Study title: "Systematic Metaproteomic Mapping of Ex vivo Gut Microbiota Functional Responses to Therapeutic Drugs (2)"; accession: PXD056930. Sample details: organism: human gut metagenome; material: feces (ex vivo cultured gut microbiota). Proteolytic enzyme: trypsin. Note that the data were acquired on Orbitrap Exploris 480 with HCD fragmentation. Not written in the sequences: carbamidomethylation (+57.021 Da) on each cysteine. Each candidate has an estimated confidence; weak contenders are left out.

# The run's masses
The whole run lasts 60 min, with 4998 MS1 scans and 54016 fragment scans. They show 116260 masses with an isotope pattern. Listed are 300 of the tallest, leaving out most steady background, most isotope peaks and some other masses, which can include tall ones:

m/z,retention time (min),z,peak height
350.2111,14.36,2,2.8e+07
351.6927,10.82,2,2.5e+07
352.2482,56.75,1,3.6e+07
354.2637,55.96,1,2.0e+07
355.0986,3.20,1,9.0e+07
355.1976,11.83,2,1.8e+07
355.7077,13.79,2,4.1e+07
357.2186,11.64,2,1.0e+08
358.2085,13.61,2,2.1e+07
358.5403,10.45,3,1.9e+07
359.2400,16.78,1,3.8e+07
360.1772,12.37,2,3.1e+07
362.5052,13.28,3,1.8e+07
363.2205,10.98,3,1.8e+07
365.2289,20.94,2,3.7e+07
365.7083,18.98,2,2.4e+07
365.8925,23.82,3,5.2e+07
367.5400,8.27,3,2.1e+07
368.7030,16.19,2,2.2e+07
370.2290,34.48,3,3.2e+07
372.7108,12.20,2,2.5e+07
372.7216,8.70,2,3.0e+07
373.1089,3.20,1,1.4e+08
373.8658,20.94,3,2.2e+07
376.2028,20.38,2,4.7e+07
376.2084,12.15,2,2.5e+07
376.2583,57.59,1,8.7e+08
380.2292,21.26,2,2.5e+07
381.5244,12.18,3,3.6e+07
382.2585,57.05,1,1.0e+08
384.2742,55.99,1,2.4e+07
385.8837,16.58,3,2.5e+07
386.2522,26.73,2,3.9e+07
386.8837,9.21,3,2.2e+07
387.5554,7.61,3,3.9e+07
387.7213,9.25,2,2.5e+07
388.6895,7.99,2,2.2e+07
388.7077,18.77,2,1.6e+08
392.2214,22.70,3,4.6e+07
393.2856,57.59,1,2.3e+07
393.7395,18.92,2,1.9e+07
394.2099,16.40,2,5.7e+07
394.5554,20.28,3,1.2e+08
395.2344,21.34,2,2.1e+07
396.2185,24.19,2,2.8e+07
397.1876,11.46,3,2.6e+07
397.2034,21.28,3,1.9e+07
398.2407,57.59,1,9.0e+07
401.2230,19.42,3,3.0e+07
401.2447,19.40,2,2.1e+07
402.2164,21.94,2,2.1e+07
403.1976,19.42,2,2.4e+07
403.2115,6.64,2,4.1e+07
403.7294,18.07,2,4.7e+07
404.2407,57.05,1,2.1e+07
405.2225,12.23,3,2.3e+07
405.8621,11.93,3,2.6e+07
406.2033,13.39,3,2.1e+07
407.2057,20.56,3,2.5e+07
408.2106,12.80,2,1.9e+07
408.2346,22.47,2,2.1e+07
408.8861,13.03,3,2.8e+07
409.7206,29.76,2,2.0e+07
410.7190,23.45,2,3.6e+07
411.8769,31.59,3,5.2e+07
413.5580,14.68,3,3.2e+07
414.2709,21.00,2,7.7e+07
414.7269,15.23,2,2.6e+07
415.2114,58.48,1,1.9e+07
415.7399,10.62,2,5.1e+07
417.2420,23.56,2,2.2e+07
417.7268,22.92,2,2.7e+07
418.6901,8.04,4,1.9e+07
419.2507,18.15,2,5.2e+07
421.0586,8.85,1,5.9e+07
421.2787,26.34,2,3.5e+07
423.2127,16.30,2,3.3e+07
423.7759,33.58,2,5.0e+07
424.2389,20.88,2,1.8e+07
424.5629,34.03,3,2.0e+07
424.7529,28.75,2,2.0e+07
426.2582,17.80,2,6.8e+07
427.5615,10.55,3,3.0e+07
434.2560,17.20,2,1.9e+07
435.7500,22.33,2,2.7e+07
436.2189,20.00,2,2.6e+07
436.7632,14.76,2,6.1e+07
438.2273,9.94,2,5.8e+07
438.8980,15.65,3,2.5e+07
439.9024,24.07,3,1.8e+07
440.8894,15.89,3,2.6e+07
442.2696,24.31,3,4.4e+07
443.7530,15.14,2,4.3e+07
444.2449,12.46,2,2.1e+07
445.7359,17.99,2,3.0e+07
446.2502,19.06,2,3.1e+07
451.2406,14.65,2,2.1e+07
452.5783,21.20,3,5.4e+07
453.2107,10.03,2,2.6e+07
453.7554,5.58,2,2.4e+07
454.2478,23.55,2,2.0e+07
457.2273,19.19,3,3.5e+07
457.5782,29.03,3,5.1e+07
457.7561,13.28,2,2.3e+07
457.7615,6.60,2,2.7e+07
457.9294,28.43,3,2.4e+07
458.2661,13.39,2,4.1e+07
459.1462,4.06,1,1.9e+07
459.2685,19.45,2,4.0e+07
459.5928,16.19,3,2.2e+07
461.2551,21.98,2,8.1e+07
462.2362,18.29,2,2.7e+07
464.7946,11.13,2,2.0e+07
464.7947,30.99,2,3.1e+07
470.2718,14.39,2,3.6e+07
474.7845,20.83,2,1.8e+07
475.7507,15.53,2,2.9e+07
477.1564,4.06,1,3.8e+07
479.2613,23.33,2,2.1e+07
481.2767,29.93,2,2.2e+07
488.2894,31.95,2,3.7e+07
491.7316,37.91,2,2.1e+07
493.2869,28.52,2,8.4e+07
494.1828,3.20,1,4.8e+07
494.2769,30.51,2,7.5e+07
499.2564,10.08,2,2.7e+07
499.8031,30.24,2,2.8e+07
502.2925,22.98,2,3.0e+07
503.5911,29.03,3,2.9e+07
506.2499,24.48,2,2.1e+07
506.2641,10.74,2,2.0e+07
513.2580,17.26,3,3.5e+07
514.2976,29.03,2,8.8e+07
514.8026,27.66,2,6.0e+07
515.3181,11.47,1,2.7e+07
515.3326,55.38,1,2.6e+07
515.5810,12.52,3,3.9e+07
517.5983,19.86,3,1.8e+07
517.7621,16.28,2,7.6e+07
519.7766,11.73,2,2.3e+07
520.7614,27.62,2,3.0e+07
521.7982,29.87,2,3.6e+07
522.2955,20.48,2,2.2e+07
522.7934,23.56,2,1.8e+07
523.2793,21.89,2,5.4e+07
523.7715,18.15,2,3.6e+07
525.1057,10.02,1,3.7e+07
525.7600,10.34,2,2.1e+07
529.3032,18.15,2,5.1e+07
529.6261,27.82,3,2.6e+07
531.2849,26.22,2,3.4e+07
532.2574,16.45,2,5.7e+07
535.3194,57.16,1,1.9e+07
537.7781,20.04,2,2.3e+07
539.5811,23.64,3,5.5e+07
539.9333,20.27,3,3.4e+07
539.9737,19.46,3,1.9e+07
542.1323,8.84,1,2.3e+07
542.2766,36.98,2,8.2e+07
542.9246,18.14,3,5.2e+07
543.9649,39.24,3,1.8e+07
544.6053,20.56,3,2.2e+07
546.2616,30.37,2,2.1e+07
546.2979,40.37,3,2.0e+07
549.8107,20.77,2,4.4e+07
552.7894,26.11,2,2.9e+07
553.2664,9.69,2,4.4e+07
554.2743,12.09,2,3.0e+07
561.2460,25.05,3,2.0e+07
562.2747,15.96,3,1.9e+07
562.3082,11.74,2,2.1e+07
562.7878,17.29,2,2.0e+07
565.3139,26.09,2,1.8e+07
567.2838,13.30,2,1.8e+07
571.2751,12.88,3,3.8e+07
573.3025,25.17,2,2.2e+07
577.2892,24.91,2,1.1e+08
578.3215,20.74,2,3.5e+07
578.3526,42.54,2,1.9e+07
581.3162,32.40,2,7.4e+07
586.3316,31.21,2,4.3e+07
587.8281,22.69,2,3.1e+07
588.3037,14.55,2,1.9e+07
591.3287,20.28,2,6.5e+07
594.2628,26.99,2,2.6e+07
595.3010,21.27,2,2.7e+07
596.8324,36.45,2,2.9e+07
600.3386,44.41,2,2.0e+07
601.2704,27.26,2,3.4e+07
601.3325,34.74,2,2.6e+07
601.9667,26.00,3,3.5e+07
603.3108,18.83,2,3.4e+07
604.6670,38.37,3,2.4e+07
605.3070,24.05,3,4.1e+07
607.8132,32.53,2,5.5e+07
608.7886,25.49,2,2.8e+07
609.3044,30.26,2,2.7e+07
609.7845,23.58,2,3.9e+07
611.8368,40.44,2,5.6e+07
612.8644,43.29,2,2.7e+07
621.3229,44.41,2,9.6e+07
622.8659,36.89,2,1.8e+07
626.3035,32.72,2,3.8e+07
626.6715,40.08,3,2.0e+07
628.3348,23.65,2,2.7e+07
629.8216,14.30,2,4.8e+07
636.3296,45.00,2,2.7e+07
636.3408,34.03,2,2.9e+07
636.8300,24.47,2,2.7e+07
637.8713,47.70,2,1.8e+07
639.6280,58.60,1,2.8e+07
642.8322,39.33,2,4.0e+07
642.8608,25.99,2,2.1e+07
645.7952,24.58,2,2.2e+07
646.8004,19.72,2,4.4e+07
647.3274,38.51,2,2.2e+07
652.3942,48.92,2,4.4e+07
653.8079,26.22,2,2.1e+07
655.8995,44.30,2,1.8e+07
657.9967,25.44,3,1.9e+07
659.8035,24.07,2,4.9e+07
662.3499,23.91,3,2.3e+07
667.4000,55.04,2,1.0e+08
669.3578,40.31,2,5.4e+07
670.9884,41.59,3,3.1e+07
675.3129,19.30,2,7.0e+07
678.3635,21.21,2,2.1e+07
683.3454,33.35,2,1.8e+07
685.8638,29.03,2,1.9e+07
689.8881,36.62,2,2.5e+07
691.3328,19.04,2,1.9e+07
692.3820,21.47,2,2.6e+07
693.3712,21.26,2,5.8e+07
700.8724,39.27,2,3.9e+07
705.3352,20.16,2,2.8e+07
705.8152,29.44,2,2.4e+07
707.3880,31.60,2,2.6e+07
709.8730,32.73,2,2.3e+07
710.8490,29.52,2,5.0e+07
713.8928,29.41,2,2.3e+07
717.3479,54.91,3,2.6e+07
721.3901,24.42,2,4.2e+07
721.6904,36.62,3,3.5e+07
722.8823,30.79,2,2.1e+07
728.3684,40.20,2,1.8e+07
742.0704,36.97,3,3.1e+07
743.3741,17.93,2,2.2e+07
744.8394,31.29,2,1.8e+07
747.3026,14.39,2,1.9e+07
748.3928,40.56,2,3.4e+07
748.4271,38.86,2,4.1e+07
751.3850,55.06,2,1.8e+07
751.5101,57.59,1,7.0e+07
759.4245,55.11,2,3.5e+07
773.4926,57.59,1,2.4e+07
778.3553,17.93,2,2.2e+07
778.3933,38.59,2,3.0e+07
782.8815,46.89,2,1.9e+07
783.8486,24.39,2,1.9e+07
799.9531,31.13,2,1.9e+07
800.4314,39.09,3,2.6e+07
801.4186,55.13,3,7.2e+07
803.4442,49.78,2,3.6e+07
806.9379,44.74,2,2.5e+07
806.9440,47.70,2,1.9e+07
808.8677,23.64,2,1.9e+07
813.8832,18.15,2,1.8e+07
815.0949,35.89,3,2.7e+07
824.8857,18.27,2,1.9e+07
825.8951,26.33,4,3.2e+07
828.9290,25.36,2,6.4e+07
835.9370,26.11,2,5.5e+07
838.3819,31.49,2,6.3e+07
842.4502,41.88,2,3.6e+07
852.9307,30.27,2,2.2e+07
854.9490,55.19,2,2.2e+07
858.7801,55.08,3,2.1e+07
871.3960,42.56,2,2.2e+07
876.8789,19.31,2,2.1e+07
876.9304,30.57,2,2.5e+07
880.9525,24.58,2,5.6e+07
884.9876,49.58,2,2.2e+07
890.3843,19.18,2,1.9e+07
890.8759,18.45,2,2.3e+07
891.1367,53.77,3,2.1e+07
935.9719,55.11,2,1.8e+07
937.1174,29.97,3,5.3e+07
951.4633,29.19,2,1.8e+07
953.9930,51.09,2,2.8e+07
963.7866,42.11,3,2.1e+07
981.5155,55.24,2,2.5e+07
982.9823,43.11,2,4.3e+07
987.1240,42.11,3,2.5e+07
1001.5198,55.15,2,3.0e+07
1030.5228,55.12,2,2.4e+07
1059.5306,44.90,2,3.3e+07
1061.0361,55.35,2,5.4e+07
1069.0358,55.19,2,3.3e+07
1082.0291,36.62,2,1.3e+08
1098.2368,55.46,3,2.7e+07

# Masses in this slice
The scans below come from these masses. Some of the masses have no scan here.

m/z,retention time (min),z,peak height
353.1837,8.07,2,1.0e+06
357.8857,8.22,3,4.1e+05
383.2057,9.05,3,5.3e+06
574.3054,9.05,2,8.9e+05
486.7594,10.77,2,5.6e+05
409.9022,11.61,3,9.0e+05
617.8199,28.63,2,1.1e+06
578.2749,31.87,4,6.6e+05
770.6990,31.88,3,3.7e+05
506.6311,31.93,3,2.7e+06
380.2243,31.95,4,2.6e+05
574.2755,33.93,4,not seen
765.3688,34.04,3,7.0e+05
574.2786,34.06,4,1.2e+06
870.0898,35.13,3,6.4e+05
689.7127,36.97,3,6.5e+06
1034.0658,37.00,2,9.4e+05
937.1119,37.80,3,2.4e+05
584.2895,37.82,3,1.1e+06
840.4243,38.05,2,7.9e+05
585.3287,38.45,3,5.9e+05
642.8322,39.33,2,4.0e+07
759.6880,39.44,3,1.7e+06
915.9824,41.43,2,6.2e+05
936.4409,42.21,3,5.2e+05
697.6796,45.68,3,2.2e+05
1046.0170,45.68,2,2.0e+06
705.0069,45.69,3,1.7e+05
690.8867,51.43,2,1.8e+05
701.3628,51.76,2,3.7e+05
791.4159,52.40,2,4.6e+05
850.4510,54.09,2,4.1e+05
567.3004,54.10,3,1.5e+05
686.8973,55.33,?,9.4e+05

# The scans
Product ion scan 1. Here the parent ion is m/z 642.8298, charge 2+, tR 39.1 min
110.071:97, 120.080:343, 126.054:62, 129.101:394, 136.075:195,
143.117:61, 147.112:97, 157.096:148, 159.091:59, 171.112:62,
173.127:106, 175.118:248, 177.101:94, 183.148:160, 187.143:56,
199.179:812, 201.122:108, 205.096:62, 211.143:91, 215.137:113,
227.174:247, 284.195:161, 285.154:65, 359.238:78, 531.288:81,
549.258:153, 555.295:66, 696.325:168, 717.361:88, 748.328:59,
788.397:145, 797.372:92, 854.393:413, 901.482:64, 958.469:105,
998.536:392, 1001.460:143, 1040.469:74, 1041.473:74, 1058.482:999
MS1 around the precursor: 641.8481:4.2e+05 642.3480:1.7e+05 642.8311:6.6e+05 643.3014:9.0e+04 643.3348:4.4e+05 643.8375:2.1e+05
Best hit: LIGFGTFGTSER
Reliability: confident, 99%
Peak assignments:
- immonium F, 120.080
- int. IG-CO, 143.117
- int. IG, 171.112
- y1, 175.118
- int. GF-CO, 177.101
- a2, 199.179
- int. GF, 205.096
- b2, 227.174
- b3, 284.195
- y5, 549.258
- y6, 696.325
- y7, 797.372
- y8, 854.393
- y9, 1001.460
- y10-H2O, 1040.469
- y10-H2O M+1, 1041.473
- y10, 1058.482

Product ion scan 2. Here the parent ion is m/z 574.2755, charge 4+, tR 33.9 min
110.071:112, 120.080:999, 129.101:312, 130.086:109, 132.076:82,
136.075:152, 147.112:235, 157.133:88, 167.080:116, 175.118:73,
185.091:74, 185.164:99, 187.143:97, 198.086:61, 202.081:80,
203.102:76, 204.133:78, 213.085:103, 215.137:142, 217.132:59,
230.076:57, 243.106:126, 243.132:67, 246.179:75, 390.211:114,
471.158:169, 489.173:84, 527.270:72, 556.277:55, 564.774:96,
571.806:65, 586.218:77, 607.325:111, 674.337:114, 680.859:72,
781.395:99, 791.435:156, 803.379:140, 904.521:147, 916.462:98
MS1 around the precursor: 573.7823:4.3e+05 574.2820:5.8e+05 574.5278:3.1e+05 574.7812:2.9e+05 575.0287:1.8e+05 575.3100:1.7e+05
Best hit: QMGGDPFSNFASTHDKNTLVK
Reliability: probable, 90%
Peak assignments:
- immonium H, 110.071
- immonium F, 120.080
- y1-H2O, 129.101
- y1-NH3, 130.086
- y1, 147.112
- int. DP-CO, 185.091
- int. TL-CO, 187.143
- int. SN, 202.081
- int. DP, 213.085
- int. TL, 215.137
- int. GGD, 230.076
- y2, 246.179
- b5-H2O, 471.158
- b5, 489.173
- y10++, 571.806
- b6, 586.218
- y11++, 607.325
- y12++, 680.859
- y14++, 781.395
Likely co-fragmented peptide: ETLEFHWGK [z=2] - y2 204.133, y3 390.211, y4 527.270, y5 674.337, y6 803.379, y7 916.462

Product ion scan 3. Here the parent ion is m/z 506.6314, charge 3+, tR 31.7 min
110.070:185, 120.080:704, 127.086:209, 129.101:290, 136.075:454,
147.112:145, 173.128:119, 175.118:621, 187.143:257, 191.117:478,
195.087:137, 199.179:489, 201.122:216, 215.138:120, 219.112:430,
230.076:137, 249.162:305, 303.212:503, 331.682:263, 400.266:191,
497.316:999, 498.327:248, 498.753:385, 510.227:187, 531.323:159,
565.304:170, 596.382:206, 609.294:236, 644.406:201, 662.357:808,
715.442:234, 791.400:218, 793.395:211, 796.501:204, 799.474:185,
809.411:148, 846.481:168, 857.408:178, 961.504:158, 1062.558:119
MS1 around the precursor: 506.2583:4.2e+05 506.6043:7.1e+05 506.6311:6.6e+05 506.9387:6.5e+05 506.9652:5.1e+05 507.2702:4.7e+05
Best hit: GHDSIVLSLVPPKR
Reliability: confident, 99%
Peak assignments:
- immonium H, 110.070
- y1, 175.118
- b2, 195.087
- y4++, 249.162
- y2, 303.212
- y3, 400.266
- y4, 497.316
- b5, 510.227
- y5, 596.382
- b6, 609.294
- b8-H2O, 791.400
- y7, 796.501
- b8, 809.411
Likely co-fragmented peptide: LLNDTDMAIIDKR [z=3] - y4 531.323, y5 644.406, y6 715.442, y7 846.481, y8 961.504, y9 1062.558

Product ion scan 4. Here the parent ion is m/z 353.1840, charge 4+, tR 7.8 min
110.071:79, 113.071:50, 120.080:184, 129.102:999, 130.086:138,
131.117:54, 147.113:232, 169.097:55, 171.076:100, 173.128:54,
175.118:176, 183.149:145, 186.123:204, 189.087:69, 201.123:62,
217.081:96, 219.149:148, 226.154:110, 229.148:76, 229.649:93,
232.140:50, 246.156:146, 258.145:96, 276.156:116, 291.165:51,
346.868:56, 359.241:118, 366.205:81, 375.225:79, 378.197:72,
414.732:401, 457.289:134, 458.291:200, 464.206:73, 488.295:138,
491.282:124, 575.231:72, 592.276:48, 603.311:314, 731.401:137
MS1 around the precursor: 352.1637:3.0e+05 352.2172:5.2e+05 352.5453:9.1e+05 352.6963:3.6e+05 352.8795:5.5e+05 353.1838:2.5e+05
Best hit: unassigned

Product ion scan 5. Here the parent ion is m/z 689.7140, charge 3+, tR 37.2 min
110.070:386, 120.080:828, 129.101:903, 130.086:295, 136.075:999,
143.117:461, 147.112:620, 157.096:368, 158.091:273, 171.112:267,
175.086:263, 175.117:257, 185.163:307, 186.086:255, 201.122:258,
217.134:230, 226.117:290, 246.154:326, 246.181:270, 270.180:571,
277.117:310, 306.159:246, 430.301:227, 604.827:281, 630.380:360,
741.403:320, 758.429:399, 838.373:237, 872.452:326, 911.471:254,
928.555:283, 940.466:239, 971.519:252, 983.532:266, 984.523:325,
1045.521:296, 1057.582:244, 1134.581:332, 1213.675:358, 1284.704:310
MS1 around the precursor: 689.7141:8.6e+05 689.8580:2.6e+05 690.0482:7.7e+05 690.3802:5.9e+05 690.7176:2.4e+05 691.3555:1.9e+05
Best hit: VGIVYNHAGVEGLQAEALVK
Reliability: confident, 99%
Peak assignments:
- immonium H, 110.070
- a2, 129.101
- y1-NH3, 130.086
- immonium Y, 136.075
- int. GI-CO, 143.117
- y1, 147.112
- b2, 157.096
- int. GI, 171.112
- y2, 246.181
- b3, 270.180
- y4, 430.301
- y6, 630.380
- y7-NH3, 741.403
- y7, 758.429
- b9, 911.471
- y9, 928.555
- y19++, 984.523
- y10, 1057.582
- y12, 1213.675
- y13, 1284.704

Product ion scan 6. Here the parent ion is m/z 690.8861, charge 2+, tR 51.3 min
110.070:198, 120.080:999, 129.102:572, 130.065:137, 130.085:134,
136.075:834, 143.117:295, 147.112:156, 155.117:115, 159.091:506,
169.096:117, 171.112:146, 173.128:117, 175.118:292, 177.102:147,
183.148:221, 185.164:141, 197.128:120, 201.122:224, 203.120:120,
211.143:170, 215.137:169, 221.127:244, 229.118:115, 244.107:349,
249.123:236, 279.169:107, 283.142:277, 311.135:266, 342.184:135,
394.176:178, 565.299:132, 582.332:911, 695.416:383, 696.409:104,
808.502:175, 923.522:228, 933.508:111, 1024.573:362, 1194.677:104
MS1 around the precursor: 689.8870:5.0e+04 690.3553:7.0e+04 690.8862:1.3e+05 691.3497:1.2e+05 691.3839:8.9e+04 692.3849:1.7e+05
Best hit: WGLTDILPPNVR
Reliability: confident, 99%
Peak assignments:
- immonium W, 159.091
- y1, 175.118
- b2, 244.107
- y5, 582.332
- y6, 695.416
- y7, 808.502
- y8, 923.522
- y9, 1024.573
- y11, 1194.677

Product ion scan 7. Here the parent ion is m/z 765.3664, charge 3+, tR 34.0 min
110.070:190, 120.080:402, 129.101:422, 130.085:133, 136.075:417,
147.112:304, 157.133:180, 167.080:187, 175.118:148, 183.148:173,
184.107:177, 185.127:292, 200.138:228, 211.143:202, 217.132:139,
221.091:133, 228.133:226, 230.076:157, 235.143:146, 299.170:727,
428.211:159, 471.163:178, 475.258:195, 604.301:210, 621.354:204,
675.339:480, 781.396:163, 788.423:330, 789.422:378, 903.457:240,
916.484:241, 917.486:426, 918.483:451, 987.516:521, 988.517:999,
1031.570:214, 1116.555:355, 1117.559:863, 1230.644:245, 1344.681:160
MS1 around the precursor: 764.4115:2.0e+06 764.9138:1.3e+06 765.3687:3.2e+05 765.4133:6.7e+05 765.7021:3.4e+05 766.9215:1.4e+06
Best hit: QMGGDPFSNFASTHDKNTLVK
Reliability: possible, 60%
Peak assignments:
- immonium H, 110.070
- immonium F, 120.080
- y1-H2O, 129.101
- y1-NH3, 130.085
- y1, 147.112
- b5-H2O, 471.163
- y14++, 781.396
- y16++, 903.457
Likely co-fragmented peptide: IANLEAQLAEAQTR [z=2] - y1 175.118, b2 185.127, b3 299.170, y5 604.301, y6 675.339, y7 788.423, y8 916.484, y9 987.516

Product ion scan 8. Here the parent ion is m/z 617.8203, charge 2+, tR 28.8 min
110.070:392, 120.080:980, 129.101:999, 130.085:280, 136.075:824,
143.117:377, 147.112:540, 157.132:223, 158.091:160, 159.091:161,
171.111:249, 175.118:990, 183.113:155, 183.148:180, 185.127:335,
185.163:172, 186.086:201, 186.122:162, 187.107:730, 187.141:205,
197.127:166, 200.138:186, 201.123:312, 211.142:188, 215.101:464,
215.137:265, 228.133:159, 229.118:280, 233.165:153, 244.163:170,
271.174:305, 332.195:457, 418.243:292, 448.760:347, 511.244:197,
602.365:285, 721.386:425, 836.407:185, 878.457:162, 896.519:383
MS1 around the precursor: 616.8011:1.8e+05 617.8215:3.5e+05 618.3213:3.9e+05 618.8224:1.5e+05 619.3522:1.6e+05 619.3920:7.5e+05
Best hit: DVLADPIYNSK
Reliability: confident, 99%
Peak assignments:
- y1-H2O, 129.101
- y1-NH3, 130.085
- immonium Y, 136.075
- y1, 147.112
- a2, 187.107
- b2, 215.101
- y4, 511.244
- y6, 721.386
- y7, 836.407

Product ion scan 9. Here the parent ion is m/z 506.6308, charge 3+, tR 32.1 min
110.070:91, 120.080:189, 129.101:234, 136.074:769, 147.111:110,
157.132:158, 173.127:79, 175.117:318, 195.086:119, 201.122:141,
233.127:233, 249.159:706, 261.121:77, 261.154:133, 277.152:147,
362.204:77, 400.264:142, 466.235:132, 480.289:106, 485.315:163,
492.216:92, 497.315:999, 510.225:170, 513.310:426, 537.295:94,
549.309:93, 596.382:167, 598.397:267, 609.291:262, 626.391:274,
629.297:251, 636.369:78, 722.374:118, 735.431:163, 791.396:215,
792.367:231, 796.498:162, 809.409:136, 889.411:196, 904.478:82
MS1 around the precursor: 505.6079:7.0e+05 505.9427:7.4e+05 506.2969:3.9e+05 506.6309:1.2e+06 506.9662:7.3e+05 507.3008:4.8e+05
Same precursor as scan 3 and at about the same time. Recurring here: scan 3's b6, b8, y1, y3, y4, y4++, y5 and y7.
Best hit: GHDSIVLSLVPPKR
Reliability: confident, 99%
Peak assignments:
- immonium H, 110.070
- int. SI-CO, 173.127
- y1, 175.117
- b2, 195.086
- int. SI, 201.122
- y4++, 249.159
- y3, 400.264
- y4-NH3, 480.289
- b5-H2O, 492.216
- y4, 497.315
- b5, 510.225
- y5, 596.382
- b6, 609.291
- b7, 722.374
- b8-H2O, 791.396
- y7, 796.498
- b8, 809.409
- b9-H2O, 904.478
Likely co-fragmented peptide: RITAAIPYYGYAR [z=3] - y4 466.235, b5 513.310, b6 626.391, y5 629.297, y7 889.411

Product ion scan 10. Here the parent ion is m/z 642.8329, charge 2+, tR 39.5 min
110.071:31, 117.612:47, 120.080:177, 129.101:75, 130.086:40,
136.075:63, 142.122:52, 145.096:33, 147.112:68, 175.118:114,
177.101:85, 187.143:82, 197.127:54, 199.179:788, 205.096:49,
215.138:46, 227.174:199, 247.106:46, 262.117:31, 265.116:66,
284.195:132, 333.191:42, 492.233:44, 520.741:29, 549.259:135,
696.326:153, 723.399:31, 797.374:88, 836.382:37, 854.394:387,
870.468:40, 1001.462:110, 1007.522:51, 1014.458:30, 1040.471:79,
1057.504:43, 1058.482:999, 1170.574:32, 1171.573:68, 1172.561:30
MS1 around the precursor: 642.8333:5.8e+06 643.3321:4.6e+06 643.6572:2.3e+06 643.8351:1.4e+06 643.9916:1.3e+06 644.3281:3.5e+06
The same precursor as scan 1 and at about the same time. Shared peaks include that scan's b3, y1, y5, y6, y7, y8, y9 and y10.
Best hit: LIGFGTFGTSER
Reliability: confident, 99%
Peak assignments:
- immonium F, 120.080
- y1, 175.118
- int. GF-CO, 177.101
- a2, 199.179
- int. GF, 205.096
- b2, 227.174
- int. GFG, 262.117
- b3, 284.195
- y4, 492.233
- y10-H2O++, 520.741
- y5, 549.259
- y6, 696.326
- y7, 797.374
- y8-H2O, 836.382
- y8, 854.394
- y9, 1001.462
- y10-H2O, 1040.471
- y10, 1058.482
- y11, 1171.573

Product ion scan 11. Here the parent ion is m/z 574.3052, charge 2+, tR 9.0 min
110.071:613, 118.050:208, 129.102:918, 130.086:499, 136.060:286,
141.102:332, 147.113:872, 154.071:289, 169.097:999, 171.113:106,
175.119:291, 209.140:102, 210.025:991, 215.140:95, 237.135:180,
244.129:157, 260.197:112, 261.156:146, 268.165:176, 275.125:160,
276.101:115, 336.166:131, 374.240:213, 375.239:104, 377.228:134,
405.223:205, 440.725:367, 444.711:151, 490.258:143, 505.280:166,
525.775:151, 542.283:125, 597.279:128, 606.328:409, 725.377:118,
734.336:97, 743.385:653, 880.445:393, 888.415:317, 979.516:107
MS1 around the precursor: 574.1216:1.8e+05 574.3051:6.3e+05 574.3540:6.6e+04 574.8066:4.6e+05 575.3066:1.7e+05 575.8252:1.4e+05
Best hit: PAVHHTMGGIK
Reliability: confident, 99%
Peak assignments:
- immonium H, 110.071
- y1-H2O, 129.102
- y1-NH3, 130.086
- a2, 141.102
- y1, 147.113
- b2, 169.097
- int. AV, 171.113
- int. VH-CO, 209.140
- int. VH, 237.135
- y2, 260.197
- b3, 268.165
- int. HH, 275.125
- y4, 374.240
- a4, 377.228
- b4, 405.223
- y8++, 440.725
- b9++, 444.711
- y9++, 490.258
- y5, 505.280
- y10++, 525.775
- b5, 542.283
- y6, 606.328
- y7-H2O, 725.377
- y7, 743.385
- y8, 880.445
- b9, 888.415
- y9, 979.516

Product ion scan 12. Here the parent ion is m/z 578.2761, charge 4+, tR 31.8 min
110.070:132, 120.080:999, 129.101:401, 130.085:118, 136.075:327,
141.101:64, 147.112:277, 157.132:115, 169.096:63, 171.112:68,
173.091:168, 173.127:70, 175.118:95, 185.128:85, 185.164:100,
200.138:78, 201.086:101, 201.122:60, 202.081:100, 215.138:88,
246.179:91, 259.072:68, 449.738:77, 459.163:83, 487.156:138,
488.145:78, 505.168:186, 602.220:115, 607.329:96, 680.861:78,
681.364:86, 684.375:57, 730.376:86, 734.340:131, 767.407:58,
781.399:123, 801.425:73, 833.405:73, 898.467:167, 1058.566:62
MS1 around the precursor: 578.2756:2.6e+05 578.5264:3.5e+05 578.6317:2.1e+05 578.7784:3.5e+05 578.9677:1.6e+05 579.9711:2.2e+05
Relative to scan 2, the neutral mass is about 16.00 Da heavier. Shared peaks include scan 2's y1, y2, y11++, y12++ and y14++. Moved by the same mass: that scan's b5 to 505.168, b6 to 602.220.
Best hit: QM[Oxidation]GGDPFSNFASTHDKNTLVK
Reliability: probable, 90%
Peak assignments:
- immonium H, 110.070
- immonium F, 120.080
- y1-H2O, 129.101
- y1-NH3, 130.085
- y1, 147.112
- int. SN, 202.081
- int. TL, 215.138
- y2, 246.179
- b2-NH3, 259.072
- b5-H2O, 487.156
- b5-NH3, 488.145
- b5, 505.168
- b6, 602.220
- y11++, 607.329
- y12++, 680.861
- y12++ M+1, 681.364
- y14++, 781.399

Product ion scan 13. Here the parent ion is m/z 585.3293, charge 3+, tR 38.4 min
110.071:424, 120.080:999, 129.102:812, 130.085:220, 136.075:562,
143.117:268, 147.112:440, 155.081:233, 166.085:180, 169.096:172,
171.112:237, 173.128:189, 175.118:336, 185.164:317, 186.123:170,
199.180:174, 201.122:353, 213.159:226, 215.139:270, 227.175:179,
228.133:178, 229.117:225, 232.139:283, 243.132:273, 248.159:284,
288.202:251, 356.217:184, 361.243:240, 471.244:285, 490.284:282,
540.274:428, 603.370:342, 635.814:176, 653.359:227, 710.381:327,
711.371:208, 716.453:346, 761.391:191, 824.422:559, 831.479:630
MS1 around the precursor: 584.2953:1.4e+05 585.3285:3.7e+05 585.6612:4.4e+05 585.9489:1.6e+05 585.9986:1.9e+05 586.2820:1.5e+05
Best hit: KPAENLGNVDLLEITK
Reliability: confident, 99%
Peak assignments:
- y1-H2O, 129.102
- y1-NH3, 130.085
- y1, 147.112
- y2, 248.159
- int. LLE, 356.217
- y3, 361.243
- int. DLLE, 471.244
- y4, 490.284
- b5, 540.274
- y5, 603.370
- b6, 653.359
- b7, 710.381
- y6, 716.453
- b8, 824.422
- y7, 831.479

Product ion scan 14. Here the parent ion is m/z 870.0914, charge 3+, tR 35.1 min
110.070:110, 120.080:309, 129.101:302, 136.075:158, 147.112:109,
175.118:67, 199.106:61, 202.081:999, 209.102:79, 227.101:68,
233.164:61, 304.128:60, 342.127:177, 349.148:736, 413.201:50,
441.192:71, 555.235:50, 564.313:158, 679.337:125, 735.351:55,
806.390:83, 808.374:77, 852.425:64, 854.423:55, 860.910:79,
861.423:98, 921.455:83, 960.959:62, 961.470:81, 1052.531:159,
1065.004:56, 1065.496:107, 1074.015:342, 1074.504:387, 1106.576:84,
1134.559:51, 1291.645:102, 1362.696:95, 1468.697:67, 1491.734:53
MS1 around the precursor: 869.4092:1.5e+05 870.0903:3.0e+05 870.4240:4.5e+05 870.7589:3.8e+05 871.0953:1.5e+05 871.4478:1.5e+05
Best hit: SNFIPEDVNTEAGQGKIEN[Deamidated]GFNVK
Reliability: confident, 98%
Peak assignments:
- immonium F, 120.080
- y1-H2O, 129.101
- y1, 147.112
- int. PE-CO, 199.106
- b2, 202.081
- int. PE, 227.101
- int. PED, 342.127
- b3, 349.148
- int. PEDV, 441.192
- int. PEDVN, 555.235
- y5, 564.313
- y6, 679.337
- y7, 808.374
- y8, 921.455
- y18++, 960.959
- y20-H2O++, 1065.004
- y20-NH3++, 1065.496
- y20++, 1074.015
- y10, 1106.576
- y12, 1291.645
- y13, 1362.696
- y14, 1491.734

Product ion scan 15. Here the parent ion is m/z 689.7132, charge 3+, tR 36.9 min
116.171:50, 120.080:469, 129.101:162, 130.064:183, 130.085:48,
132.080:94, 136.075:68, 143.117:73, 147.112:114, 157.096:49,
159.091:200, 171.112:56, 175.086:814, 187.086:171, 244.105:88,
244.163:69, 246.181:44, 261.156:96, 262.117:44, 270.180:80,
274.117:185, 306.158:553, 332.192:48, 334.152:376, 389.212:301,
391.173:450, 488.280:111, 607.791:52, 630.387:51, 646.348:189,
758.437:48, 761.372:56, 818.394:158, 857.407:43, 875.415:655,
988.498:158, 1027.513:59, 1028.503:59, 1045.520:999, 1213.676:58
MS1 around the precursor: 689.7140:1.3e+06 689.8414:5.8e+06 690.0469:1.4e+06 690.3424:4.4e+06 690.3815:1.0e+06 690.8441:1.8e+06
Same precursor as scan 5 and at about the same time. The peaks in common include that scan's b2, b3, y1, y2, y6, y7 and y12.
Best hit: VGIVYNHAGVEGLQAEALVK
Reliability: probable, 90%
Peak assignments:
- a2, 129.101
- y1-NH3, 130.085
- immonium Y, 136.075
- y1, 147.112
- b2, 157.096
- y2, 246.181
- b3, 270.180
- y6, 630.387
- b6, 646.348
- y7, 758.437
- y12, 1213.676
Likely co-fragmented peptide: FWGLGGDGTVGANK [z=2] - y2 261.156, y3 332.192, b2 334.152, y4 389.212, b3 391.173, y5 488.280, y8 761.372, y9 818.394, y10 875.415, y11 988.498, y12 1045.520

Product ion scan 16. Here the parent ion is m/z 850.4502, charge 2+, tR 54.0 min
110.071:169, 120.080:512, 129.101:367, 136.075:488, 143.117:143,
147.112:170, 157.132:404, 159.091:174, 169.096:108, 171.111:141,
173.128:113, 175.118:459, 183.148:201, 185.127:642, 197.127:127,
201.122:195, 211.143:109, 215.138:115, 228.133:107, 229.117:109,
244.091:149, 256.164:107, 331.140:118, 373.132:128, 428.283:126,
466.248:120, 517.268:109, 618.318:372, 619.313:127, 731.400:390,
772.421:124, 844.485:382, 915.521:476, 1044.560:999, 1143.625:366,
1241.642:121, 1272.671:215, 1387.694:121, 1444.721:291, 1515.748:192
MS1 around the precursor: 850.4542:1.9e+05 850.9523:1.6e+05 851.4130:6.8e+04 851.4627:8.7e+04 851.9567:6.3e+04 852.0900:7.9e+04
Best hit: LAAGDEVEALITNIDR
Reliability: confident, 99%
Peak assignments:
- a2, 157.132
- y1, 175.118
- b2, 185.127
- int. IT-H2O, 197.127
- int. EV-CO, 201.122
- int. IT, 215.138
- int. NI, 228.133
- int. EV, 229.117
- int. AGD, 244.091
- b3, 256.164
- int. AGDE, 373.132
- y4, 517.268
- y5, 618.318
- y6, 731.400
- y7, 844.485
- y8, 915.521
- y9, 1044.560
- y10, 1143.625
- y11, 1272.671
- y12, 1387.694
- y13, 1444.721
- y14, 1515.748

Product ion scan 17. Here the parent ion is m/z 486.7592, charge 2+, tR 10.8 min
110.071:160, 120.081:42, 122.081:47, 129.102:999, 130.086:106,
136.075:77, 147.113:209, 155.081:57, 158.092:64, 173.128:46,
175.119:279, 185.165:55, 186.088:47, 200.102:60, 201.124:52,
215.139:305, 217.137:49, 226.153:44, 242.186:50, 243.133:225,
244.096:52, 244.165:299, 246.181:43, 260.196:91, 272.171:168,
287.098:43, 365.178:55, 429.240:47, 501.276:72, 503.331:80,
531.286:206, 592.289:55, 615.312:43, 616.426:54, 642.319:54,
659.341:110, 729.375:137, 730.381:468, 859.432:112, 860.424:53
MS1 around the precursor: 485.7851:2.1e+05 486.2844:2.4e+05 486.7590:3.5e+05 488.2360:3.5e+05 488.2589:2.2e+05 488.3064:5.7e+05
Best hit: LEAQGEVAR
Reliability: possible, 60%
Alternatives: LEAAGAEGVR [possible, 40%]
Peak assignments (top candidate):
- y1-NH3, 158.092
- y1, 175.119
- a2, 215.139
- b2, 243.133
- y5, 531.286
- y6-NH3, 642.319
- y6, 659.341
- y7, 730.381
- y8, 859.432

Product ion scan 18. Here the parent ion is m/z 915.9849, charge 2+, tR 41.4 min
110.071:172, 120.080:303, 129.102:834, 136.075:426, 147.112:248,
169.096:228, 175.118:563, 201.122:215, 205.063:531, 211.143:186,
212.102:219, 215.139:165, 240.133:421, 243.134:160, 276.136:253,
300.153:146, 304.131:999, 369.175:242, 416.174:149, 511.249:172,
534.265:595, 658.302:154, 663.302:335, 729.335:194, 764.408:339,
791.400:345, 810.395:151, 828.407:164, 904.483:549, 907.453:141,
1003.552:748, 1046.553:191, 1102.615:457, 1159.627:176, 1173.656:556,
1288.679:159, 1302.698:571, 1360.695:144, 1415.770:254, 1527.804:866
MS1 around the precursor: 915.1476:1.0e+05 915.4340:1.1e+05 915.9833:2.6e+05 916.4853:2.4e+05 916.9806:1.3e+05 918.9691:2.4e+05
Best hit: AADGTLEAVVLKEPFDR
Reliability: confident, 99%
Peak assignments:
- immonium F, 120.080
- y1, 175.118
- int. TL, 215.139
- int. LE, 243.134
- int. EAV, 300.153
- b5, 416.174
- b6-H2O, 511.249
- y4, 534.265
- b7, 658.302
- y5, 663.302
- b8, 729.335
- y6, 791.400
- b9-H2O, 810.395
- b9, 828.407
- y7, 904.483
- p-NH3++, 907.453
- y8, 1003.552
- y9, 1102.615
- y10, 1173.656
- y11, 1302.698
- y12, 1415.770

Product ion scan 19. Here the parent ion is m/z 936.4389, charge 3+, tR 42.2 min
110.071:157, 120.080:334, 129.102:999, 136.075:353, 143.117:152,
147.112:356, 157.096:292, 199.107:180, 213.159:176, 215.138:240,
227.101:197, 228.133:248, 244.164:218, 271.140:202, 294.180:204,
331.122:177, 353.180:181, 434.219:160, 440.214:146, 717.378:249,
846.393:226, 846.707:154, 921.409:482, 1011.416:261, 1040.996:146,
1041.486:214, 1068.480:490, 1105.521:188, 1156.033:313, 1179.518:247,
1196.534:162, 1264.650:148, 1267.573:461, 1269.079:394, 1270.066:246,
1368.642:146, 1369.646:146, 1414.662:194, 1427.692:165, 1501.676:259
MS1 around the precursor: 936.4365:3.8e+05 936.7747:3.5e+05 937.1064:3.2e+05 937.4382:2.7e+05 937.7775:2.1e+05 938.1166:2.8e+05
Best hit: GVNPETEEEETRPSSDDAPFAALAFK
Reliability: probable, 90%
Peak assignments:
- immonium F, 120.080
- a2, 129.102
- y1, 147.112
- b2, 157.096
- b3, 271.140
- y2, 294.180
- int. VNPE, 440.214
- y23+++, 846.393
- y19++, 1040.996
- y20++, 1105.521
- y21++, 1156.033
- y23++, 1269.079
Likely co-fragmented peptide: ELQSFAQFGSDLDADTK [z=2] - y9 921.409, y10 1068.480, y11 1196.534, y12 1267.573, y14 1501.676

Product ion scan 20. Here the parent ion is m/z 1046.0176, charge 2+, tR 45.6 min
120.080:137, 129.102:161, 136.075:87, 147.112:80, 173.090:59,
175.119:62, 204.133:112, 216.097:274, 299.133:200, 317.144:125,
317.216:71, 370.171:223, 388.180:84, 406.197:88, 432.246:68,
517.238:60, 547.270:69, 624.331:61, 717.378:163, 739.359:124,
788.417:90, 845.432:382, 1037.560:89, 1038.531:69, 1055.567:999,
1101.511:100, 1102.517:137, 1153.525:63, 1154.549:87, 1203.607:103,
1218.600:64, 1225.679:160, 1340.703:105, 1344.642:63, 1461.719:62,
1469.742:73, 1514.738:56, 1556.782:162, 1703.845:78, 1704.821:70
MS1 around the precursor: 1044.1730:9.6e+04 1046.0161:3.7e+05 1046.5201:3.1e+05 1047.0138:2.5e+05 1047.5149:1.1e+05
Best hit: SQTAFSEDGLPIGAGLDDLGK
Reliability: confident, 99%
Peak assignments:
- immonium F, 120.080
- y1-H2O, 129.102
- y1, 147.112
- int. TA, 173.090
- y2, 204.133
- b2, 216.097
- b3-H2O, 299.133
- b3, 317.144
- y3, 317.216
- b4-H2O, 370.171
- b4, 388.180
- y4, 432.246
- b5-H2O, 517.238
- y5, 547.270
- y7, 717.378
- y8, 788.417
- y9, 845.432
- y11-H2O, 1037.560
- y11-NH3, 1038.531
- y11, 1055.567
- y13, 1225.679
- y14, 1340.703
- y15, 1469.742
- y16, 1556.782
- y17, 1703.845

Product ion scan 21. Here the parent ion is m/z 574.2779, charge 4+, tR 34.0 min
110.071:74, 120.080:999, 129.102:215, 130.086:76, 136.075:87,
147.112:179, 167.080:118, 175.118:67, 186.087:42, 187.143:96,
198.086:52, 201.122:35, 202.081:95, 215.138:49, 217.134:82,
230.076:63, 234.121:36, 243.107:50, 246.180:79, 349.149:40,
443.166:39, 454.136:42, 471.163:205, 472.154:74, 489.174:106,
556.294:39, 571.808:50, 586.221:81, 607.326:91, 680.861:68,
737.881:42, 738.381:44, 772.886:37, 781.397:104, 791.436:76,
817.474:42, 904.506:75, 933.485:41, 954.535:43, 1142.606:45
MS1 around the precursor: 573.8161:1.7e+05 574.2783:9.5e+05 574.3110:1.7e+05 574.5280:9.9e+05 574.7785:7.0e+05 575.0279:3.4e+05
Same precursor as scan 2 and at about the same time. Recurring here: scan 2's b5, b6, y1, y2, y10++, y11++, y12++ and y14++.
Best hit: QMGGDPFSNFASTHDKNTLVK
Reliability: confident, 99%
Peak assignments:
- immonium H, 110.071
- immonium F, 120.080
- y1-H2O, 129.102
- y1-NH3, 130.086
- y1, 147.112
- int. TL-CO, 187.143
- int. SN, 202.081
- int. TL, 215.138
- int. GGD, 230.076
- y2, 246.180
- int. FSN, 349.149
- b5-H2O, 471.163
- b5, 489.174
- y10++, 571.808
- b6, 586.221
- y11++, 607.326
- y12++, 680.861
- y13++, 737.881
- y13++ M+1, 738.381
- y14-NH3++, 772.886
- y14++, 781.397
- y7, 817.474
- y8, 954.535
- y10, 1142.606

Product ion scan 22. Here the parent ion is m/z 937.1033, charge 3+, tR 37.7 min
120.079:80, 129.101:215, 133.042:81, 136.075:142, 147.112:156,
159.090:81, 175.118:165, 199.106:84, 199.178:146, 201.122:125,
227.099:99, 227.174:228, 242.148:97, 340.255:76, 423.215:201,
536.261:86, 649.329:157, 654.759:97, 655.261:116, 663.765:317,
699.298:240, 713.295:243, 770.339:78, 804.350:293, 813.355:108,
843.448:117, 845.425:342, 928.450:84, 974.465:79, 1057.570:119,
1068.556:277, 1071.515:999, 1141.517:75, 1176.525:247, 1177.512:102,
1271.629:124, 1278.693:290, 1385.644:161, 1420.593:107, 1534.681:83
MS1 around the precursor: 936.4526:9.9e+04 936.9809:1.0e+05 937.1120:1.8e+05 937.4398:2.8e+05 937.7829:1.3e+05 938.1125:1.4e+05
Best hit: VSADGSHFEHDSGVLSLPEPCTALAGR
Reliability: probable, 90%
Peak assignments:
- immonium F, 120.079
- immonium C(cam), 133.042
- y1, 175.118
- int. PE-CO, 199.106
- int. LS, 201.122
- int. PE, 227.099
- int. LAG, 242.148
- y8++, 423.215
- y10++, 536.261
- b13-H2O++, 654.759
- b13-H2O++ M+1, 655.261
- b13++, 663.765
- b14++, 713.295
- b16-H2O++, 804.350
- b16++, 813.355
- y8, 845.425
- y9, 974.465
- y10, 1071.515
- y12, 1271.629

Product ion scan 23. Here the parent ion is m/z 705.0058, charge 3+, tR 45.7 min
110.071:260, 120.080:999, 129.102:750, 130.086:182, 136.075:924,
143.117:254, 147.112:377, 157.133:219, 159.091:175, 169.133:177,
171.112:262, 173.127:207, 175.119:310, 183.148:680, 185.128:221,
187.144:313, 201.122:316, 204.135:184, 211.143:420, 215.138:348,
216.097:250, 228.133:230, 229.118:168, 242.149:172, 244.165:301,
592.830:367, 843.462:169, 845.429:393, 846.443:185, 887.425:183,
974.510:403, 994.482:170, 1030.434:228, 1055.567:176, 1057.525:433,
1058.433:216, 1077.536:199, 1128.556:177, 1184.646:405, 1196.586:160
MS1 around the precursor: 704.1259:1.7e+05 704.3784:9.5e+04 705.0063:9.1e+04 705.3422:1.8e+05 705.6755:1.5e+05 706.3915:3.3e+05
Best hit: SQTAFSEDGLPIGAGLDDLGK plus a sodium ion in place of a proton (+21.982 Da), site not determined
Reliability: possible, 40%
Peak assignments:
- immonium F, 120.080
- y1-H2O, 129.102
- y1-NH3, 130.086
- y1, 147.112
- y2, 204.135
- b2, 216.097
- int. IGA, 242.149
- y9, 845.429
- a10, 1030.434
- y11, 1055.567
- b10, 1058.433

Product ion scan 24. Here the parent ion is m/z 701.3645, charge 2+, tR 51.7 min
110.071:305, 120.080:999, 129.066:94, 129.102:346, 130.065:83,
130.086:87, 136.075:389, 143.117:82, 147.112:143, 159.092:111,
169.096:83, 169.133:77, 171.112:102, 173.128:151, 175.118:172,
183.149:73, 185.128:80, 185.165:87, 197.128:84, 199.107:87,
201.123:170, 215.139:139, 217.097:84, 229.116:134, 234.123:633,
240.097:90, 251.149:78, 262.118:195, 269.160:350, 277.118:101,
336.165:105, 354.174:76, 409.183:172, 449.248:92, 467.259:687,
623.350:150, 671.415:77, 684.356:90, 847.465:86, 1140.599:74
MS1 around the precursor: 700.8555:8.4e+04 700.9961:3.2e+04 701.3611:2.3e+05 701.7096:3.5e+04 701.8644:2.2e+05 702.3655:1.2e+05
Best hit: NFFEQLGVPTHL
Reliability: likely, 80%
Peak assignments:
- immonium H, 110.071
- immonium F, 120.080
- int. LG-CO, 143.117
- int. VP-CO, 169.133
- int. LG, 171.112
- int. VP, 197.128
- int. PT, 199.107
- a2, 234.123
- y2-H2O, 251.149
- b2, 262.118
- y2, 269.160
- int. FE, 277.118
- int. PTH, 336.165
- b3, 409.183
- y4-H2O, 449.248
- y4, 467.259
- y6, 623.350
- y8-NH3, 847.465
- y10, 1140.599

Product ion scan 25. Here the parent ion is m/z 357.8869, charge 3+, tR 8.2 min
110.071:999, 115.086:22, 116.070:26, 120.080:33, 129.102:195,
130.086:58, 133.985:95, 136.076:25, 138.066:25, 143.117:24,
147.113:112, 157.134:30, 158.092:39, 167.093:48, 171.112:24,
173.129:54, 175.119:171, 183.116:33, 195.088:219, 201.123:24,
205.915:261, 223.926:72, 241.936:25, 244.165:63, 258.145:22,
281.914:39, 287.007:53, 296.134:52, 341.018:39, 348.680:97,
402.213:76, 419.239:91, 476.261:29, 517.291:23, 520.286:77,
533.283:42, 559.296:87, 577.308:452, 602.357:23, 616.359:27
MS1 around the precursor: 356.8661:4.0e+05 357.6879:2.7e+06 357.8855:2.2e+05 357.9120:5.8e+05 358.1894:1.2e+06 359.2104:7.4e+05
Best hit: KILDDINLK
Reliability: unlikely, 35%
Alternatives: KIVEEKTPK [unlikely, 5%]; KKNDVIINK [unlikely, 5%]
Peak assignments (top candidate):
- y1-H2O, 129.102
- y1-NH3, 130.086
- y1, 147.113
- y4++, 244.165
- y5, 602.357

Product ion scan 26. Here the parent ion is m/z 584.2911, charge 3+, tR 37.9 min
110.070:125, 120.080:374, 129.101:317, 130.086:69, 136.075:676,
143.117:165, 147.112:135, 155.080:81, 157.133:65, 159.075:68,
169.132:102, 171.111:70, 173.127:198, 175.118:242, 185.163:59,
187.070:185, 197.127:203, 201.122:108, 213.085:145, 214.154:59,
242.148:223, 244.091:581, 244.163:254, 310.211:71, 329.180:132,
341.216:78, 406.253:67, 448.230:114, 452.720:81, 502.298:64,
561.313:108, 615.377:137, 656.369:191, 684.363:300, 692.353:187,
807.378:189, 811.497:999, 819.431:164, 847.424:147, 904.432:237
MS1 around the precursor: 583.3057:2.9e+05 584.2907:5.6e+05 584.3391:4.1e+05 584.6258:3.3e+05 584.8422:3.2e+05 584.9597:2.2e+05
Best hit: LREEGVYPDMLLCR
Reliability: confident, 99%
Peak assignments:
- immonium Y, 136.075
- y1, 175.118
- y3, 448.230
- y7++, 452.720
- y4, 561.313
- a6, 656.369
- b6, 684.363
- y5, 692.353
- y6, 807.378
- a7, 819.431
- b7, 847.424
- y7, 904.432
Likely co-fragmented peptide: DAGIPVIIVDR [z=2] - b2 187.070, b3 244.091, y4 502.298, y5 615.377, y7 811.497

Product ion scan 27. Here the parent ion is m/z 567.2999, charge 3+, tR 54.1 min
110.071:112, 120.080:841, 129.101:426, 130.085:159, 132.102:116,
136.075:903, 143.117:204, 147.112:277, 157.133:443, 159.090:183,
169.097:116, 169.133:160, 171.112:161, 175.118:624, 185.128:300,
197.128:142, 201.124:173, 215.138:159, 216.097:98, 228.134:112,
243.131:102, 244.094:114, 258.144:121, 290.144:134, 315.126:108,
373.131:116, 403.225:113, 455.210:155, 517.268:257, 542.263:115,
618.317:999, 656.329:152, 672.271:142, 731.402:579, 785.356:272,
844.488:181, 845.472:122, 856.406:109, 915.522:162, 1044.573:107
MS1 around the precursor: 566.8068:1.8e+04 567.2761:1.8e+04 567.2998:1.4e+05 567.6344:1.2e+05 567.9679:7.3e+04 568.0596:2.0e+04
Same neutral mass as scan 16, at another charge and at about the same time. Shared peaks include that scan's b2, y1, y4, y5, y6, y7, y8 and y9.
Best hit: LAAGDEVEALITNIDR
Reliability: confident, 99%
Peak assignments:
- a2, 157.133
- y1, 175.118
- b2, 185.128
- int. IT-H2O, 197.128
- int. IT, 215.138
- int. TN, 216.097
- int. NI, 228.134
- y2, 290.144
- int. AAGD, 315.126
- int. AGDE, 373.131
- y3, 403.225
- y4, 517.268
- y5, 618.317
- b7, 656.329
- y6, 731.402
- b8, 785.356
- y7, 844.488
- b9, 856.406
- y8, 915.522
- y9, 1044.573

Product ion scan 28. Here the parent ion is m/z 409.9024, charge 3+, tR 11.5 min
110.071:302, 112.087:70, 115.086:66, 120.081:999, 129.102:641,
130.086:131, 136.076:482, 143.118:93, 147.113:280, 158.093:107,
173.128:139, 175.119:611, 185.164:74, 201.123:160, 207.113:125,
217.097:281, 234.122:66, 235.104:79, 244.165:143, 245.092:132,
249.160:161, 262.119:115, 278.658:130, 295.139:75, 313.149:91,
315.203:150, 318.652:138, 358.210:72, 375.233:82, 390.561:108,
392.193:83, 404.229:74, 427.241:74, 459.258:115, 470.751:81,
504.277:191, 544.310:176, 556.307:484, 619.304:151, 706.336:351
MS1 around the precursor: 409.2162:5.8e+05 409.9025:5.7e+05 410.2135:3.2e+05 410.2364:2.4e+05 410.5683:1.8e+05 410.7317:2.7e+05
Best hit: RRPTGGVESLR
Reliability: probable, 90%
Peak assignments:
- immonium R-NH3, 112.087
- y1-NH3, 158.093
- y1, 175.119
- y3-NH3, 358.210
- y3, 375.233
- p-NH3+++, 404.229
- b9++, 470.751
- y4, 504.277

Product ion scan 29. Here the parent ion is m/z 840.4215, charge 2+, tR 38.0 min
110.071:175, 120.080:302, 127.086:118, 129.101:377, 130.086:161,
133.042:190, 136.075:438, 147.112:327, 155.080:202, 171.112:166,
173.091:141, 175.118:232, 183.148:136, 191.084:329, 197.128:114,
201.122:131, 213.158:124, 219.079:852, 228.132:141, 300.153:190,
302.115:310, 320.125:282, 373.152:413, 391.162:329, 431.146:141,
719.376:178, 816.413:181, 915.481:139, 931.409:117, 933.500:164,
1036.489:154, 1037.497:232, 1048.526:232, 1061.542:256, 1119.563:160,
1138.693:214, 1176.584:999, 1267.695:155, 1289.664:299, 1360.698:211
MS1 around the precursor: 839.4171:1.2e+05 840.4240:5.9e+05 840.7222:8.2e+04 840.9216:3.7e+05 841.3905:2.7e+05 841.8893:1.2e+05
Best hit: M[Oxidation]ATAIGADTINMDLVK
Reliability: confident, 99%
Peak assignments:
- y1-H2O, 129.101
- y1-NH3, 130.086
- y1, 147.112
- b2-CH4SO, 155.080
- int. IG, 171.112
- int. AT, 173.091
- a2, 191.084
- int. LV, 213.158
- b2, 219.079
- int. IN, 228.132
- b3-H2O, 302.115
- b3, 320.125
- b4-H2O, 373.152
- b4, 391.162
- y6, 719.376
- y8, 933.500
- y9, 1048.526
- y10, 1119.563
- y11, 1176.584
- y12, 1289.664
- y13, 1360.698

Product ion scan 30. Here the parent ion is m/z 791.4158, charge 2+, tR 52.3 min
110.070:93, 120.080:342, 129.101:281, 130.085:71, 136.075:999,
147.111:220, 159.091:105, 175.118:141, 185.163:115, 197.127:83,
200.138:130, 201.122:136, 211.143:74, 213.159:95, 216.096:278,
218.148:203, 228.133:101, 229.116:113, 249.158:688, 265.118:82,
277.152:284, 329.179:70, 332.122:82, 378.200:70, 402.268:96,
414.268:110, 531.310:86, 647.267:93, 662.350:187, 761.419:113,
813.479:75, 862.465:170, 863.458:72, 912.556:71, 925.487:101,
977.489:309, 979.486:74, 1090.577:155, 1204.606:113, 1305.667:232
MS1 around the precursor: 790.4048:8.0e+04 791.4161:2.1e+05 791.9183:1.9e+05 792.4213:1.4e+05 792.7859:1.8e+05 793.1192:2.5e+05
Best hit: LYTNLDTVMEAIAK
Reliability: confident, 99%
Peak assignments:
- y1-H2O, 129.101
- y1-NH3, 130.085
- immonium Y, 136.075
- y1, 147.111
- y2-H2O, 200.138
- y2-NH3, 201.122
- int. TN, 216.096
- y2, 218.148
- int. NL, 228.133
- int. LD, 229.116
- a2, 249.158
- int. YT, 265.118
- b2, 277.152
- int. TNL, 329.179
- b3, 378.200
- y4, 402.268
- y5, 531.310
- y6, 662.350
- y7, 761.419
- y8, 862.465
- y9, 977.489
- y10, 1090.577
- y11, 1204.606
- y12, 1305.667

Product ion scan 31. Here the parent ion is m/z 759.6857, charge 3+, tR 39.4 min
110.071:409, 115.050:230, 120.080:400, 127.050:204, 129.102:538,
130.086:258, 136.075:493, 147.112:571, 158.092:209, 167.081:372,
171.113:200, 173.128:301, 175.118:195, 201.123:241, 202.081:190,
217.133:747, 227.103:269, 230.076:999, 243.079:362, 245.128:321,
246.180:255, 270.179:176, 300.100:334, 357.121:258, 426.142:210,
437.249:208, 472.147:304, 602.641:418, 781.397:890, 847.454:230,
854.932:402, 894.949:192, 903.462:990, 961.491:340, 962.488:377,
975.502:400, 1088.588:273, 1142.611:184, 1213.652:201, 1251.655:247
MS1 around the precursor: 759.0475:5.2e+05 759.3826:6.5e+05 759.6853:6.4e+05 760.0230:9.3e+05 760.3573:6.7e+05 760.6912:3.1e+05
Against scan 2, the neutral mass is about 17.04 Da lighter. The peaks in common include scan 2's y1, y2 and y14++. Moved by the same mass: that scan's b5 to 472.147.
Best hit: [Gln->pyro-Glu]-QMGGDPFSNFASTHDKNTLVK
Reliability: probable, 90%
Peak assignments:
- immonium H, 110.071
- int. GG, 115.050
- immonium F, 120.080
- y1-H2O, 129.102
- y1-NH3, 130.086
- y1, 147.112
- int. SN, 202.081
- int. PF-CO, 217.133
- int. GGD, 230.076
- b2, 243.079
- int. PF, 245.128
- y2, 246.180
- b3, 300.100
- b4, 357.121
- b5, 472.147
- y14++, 781.397
- y15++, 854.932
- y16-NH3++, 894.949
- y16++, 903.462
- y10, 1142.611
- y11, 1213.652

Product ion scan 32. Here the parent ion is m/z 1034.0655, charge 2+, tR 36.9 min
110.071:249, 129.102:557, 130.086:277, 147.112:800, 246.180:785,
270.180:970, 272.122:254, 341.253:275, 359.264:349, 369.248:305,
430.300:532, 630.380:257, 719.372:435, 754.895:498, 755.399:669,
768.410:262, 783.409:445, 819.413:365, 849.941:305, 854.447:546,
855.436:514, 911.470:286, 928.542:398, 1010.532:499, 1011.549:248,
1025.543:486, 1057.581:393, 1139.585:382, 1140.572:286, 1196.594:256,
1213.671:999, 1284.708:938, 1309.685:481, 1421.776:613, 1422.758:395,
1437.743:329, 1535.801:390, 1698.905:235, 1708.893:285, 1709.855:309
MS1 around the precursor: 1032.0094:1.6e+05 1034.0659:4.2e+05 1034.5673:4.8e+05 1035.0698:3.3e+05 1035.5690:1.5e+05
Same neutral mass as scan 15, in a different charge state and at about the same time. The peaks in common include scan 15's b3, y1, y2, y6 and y12.
Best hit: VGIVYNHAGVEGLQAEALVK
Reliability: confident, 99%
Peak assignments:
- immonium H, 110.071
- a2, 129.102
- y1-NH3, 130.086
- y1, 147.112
- y2, 246.180
- b3, 270.180
- int. AEA, 272.122
- y3-H2O, 341.253
- y3, 359.264
- b4, 369.248
- y4, 430.300
- y6, 630.380
- b14++, 719.372
- b15++, 754.895
- b15++ M+1, 755.399
- y15++, 768.410
- b7, 783.409
- b16++, 819.413
- y16++, 849.941
- b8, 854.447
- b9, 911.470
- y9, 928.542
- b10, 1010.532
- p-NH3++, 1025.543
- y10, 1057.581
- b11, 1139.585
- b12, 1196.594
- y12, 1213.671
- y13, 1284.708
- b13, 1309.685
- y14, 1421.776
- b14, 1437.743
- y15, 1535.801

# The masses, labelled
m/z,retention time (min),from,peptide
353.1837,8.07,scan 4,no label
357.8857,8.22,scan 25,KILDDINLK (only a guess)
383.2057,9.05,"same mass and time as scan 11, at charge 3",PAVHHTMGGIK
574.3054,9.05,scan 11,PAVHHTMGGIK
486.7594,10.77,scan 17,LEAQGEVAR (uncertain)
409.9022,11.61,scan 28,RRPTGGVESLR
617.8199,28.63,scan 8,DVLADPIYNSK
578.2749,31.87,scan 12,QM[Oxidation]GGDPFSNFASTHDKNTLVK
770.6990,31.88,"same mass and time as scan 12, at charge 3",QM[Oxidation]GGDPFSNFASTHDKNTLVK
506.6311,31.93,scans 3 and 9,GHDSIVLSLVPPKR
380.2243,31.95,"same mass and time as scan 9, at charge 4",GHDSIVLSLVPPKR
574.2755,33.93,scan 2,QMGGDPFSNFASTHDKNTLVK
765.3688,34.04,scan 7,QMGGDPFSNFASTHDKNTLVK (uncertain)
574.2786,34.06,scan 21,QMGGDPFSNFASTHDKNTLVK
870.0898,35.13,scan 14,SNFIPEDVNTEAGQGKIEN[Deamidated]GFNVK
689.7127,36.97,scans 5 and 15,VGIVYNHAGVEGLQAEALVK
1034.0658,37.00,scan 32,VGIVYNHAGVEGLQAEALVK
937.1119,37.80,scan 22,VSADGSHFEHDSGVLSLPEPCTALAGR
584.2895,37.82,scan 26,LREEGVYPDMLLCR
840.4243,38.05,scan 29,M[Oxidation]ATAIGADTINMDLVK
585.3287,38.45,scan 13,KPAENLGNVDLLEITK
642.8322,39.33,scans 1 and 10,LIGFGTFGTSER
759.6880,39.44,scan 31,[Gln->pyro-Glu]-QMGGDPFSNFASTHDKNTLVK
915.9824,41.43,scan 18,AADGTLEAVVLKEPFDR
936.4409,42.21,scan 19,GVNPETEEEETRPSSDDAPFAALAFK
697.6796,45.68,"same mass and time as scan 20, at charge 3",SQTAFSEDGLPIGAGLDDLGK
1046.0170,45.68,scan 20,SQTAFSEDGLPIGAGLDDLGK
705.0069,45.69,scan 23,SQTAFSEDGLPIGAGLDDLGK + a sodium ion in place of a proton (+21.982 Da) (site open) (only a guess)
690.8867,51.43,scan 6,WGLTDILPPNVR
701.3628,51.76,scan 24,NFFEQLGVPTHL (uncertain)
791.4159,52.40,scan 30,LYTNLDTVMEAIAK
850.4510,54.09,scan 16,LAAGDEVEALITNIDR
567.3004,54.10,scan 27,LAAGDEVEALITNIDR
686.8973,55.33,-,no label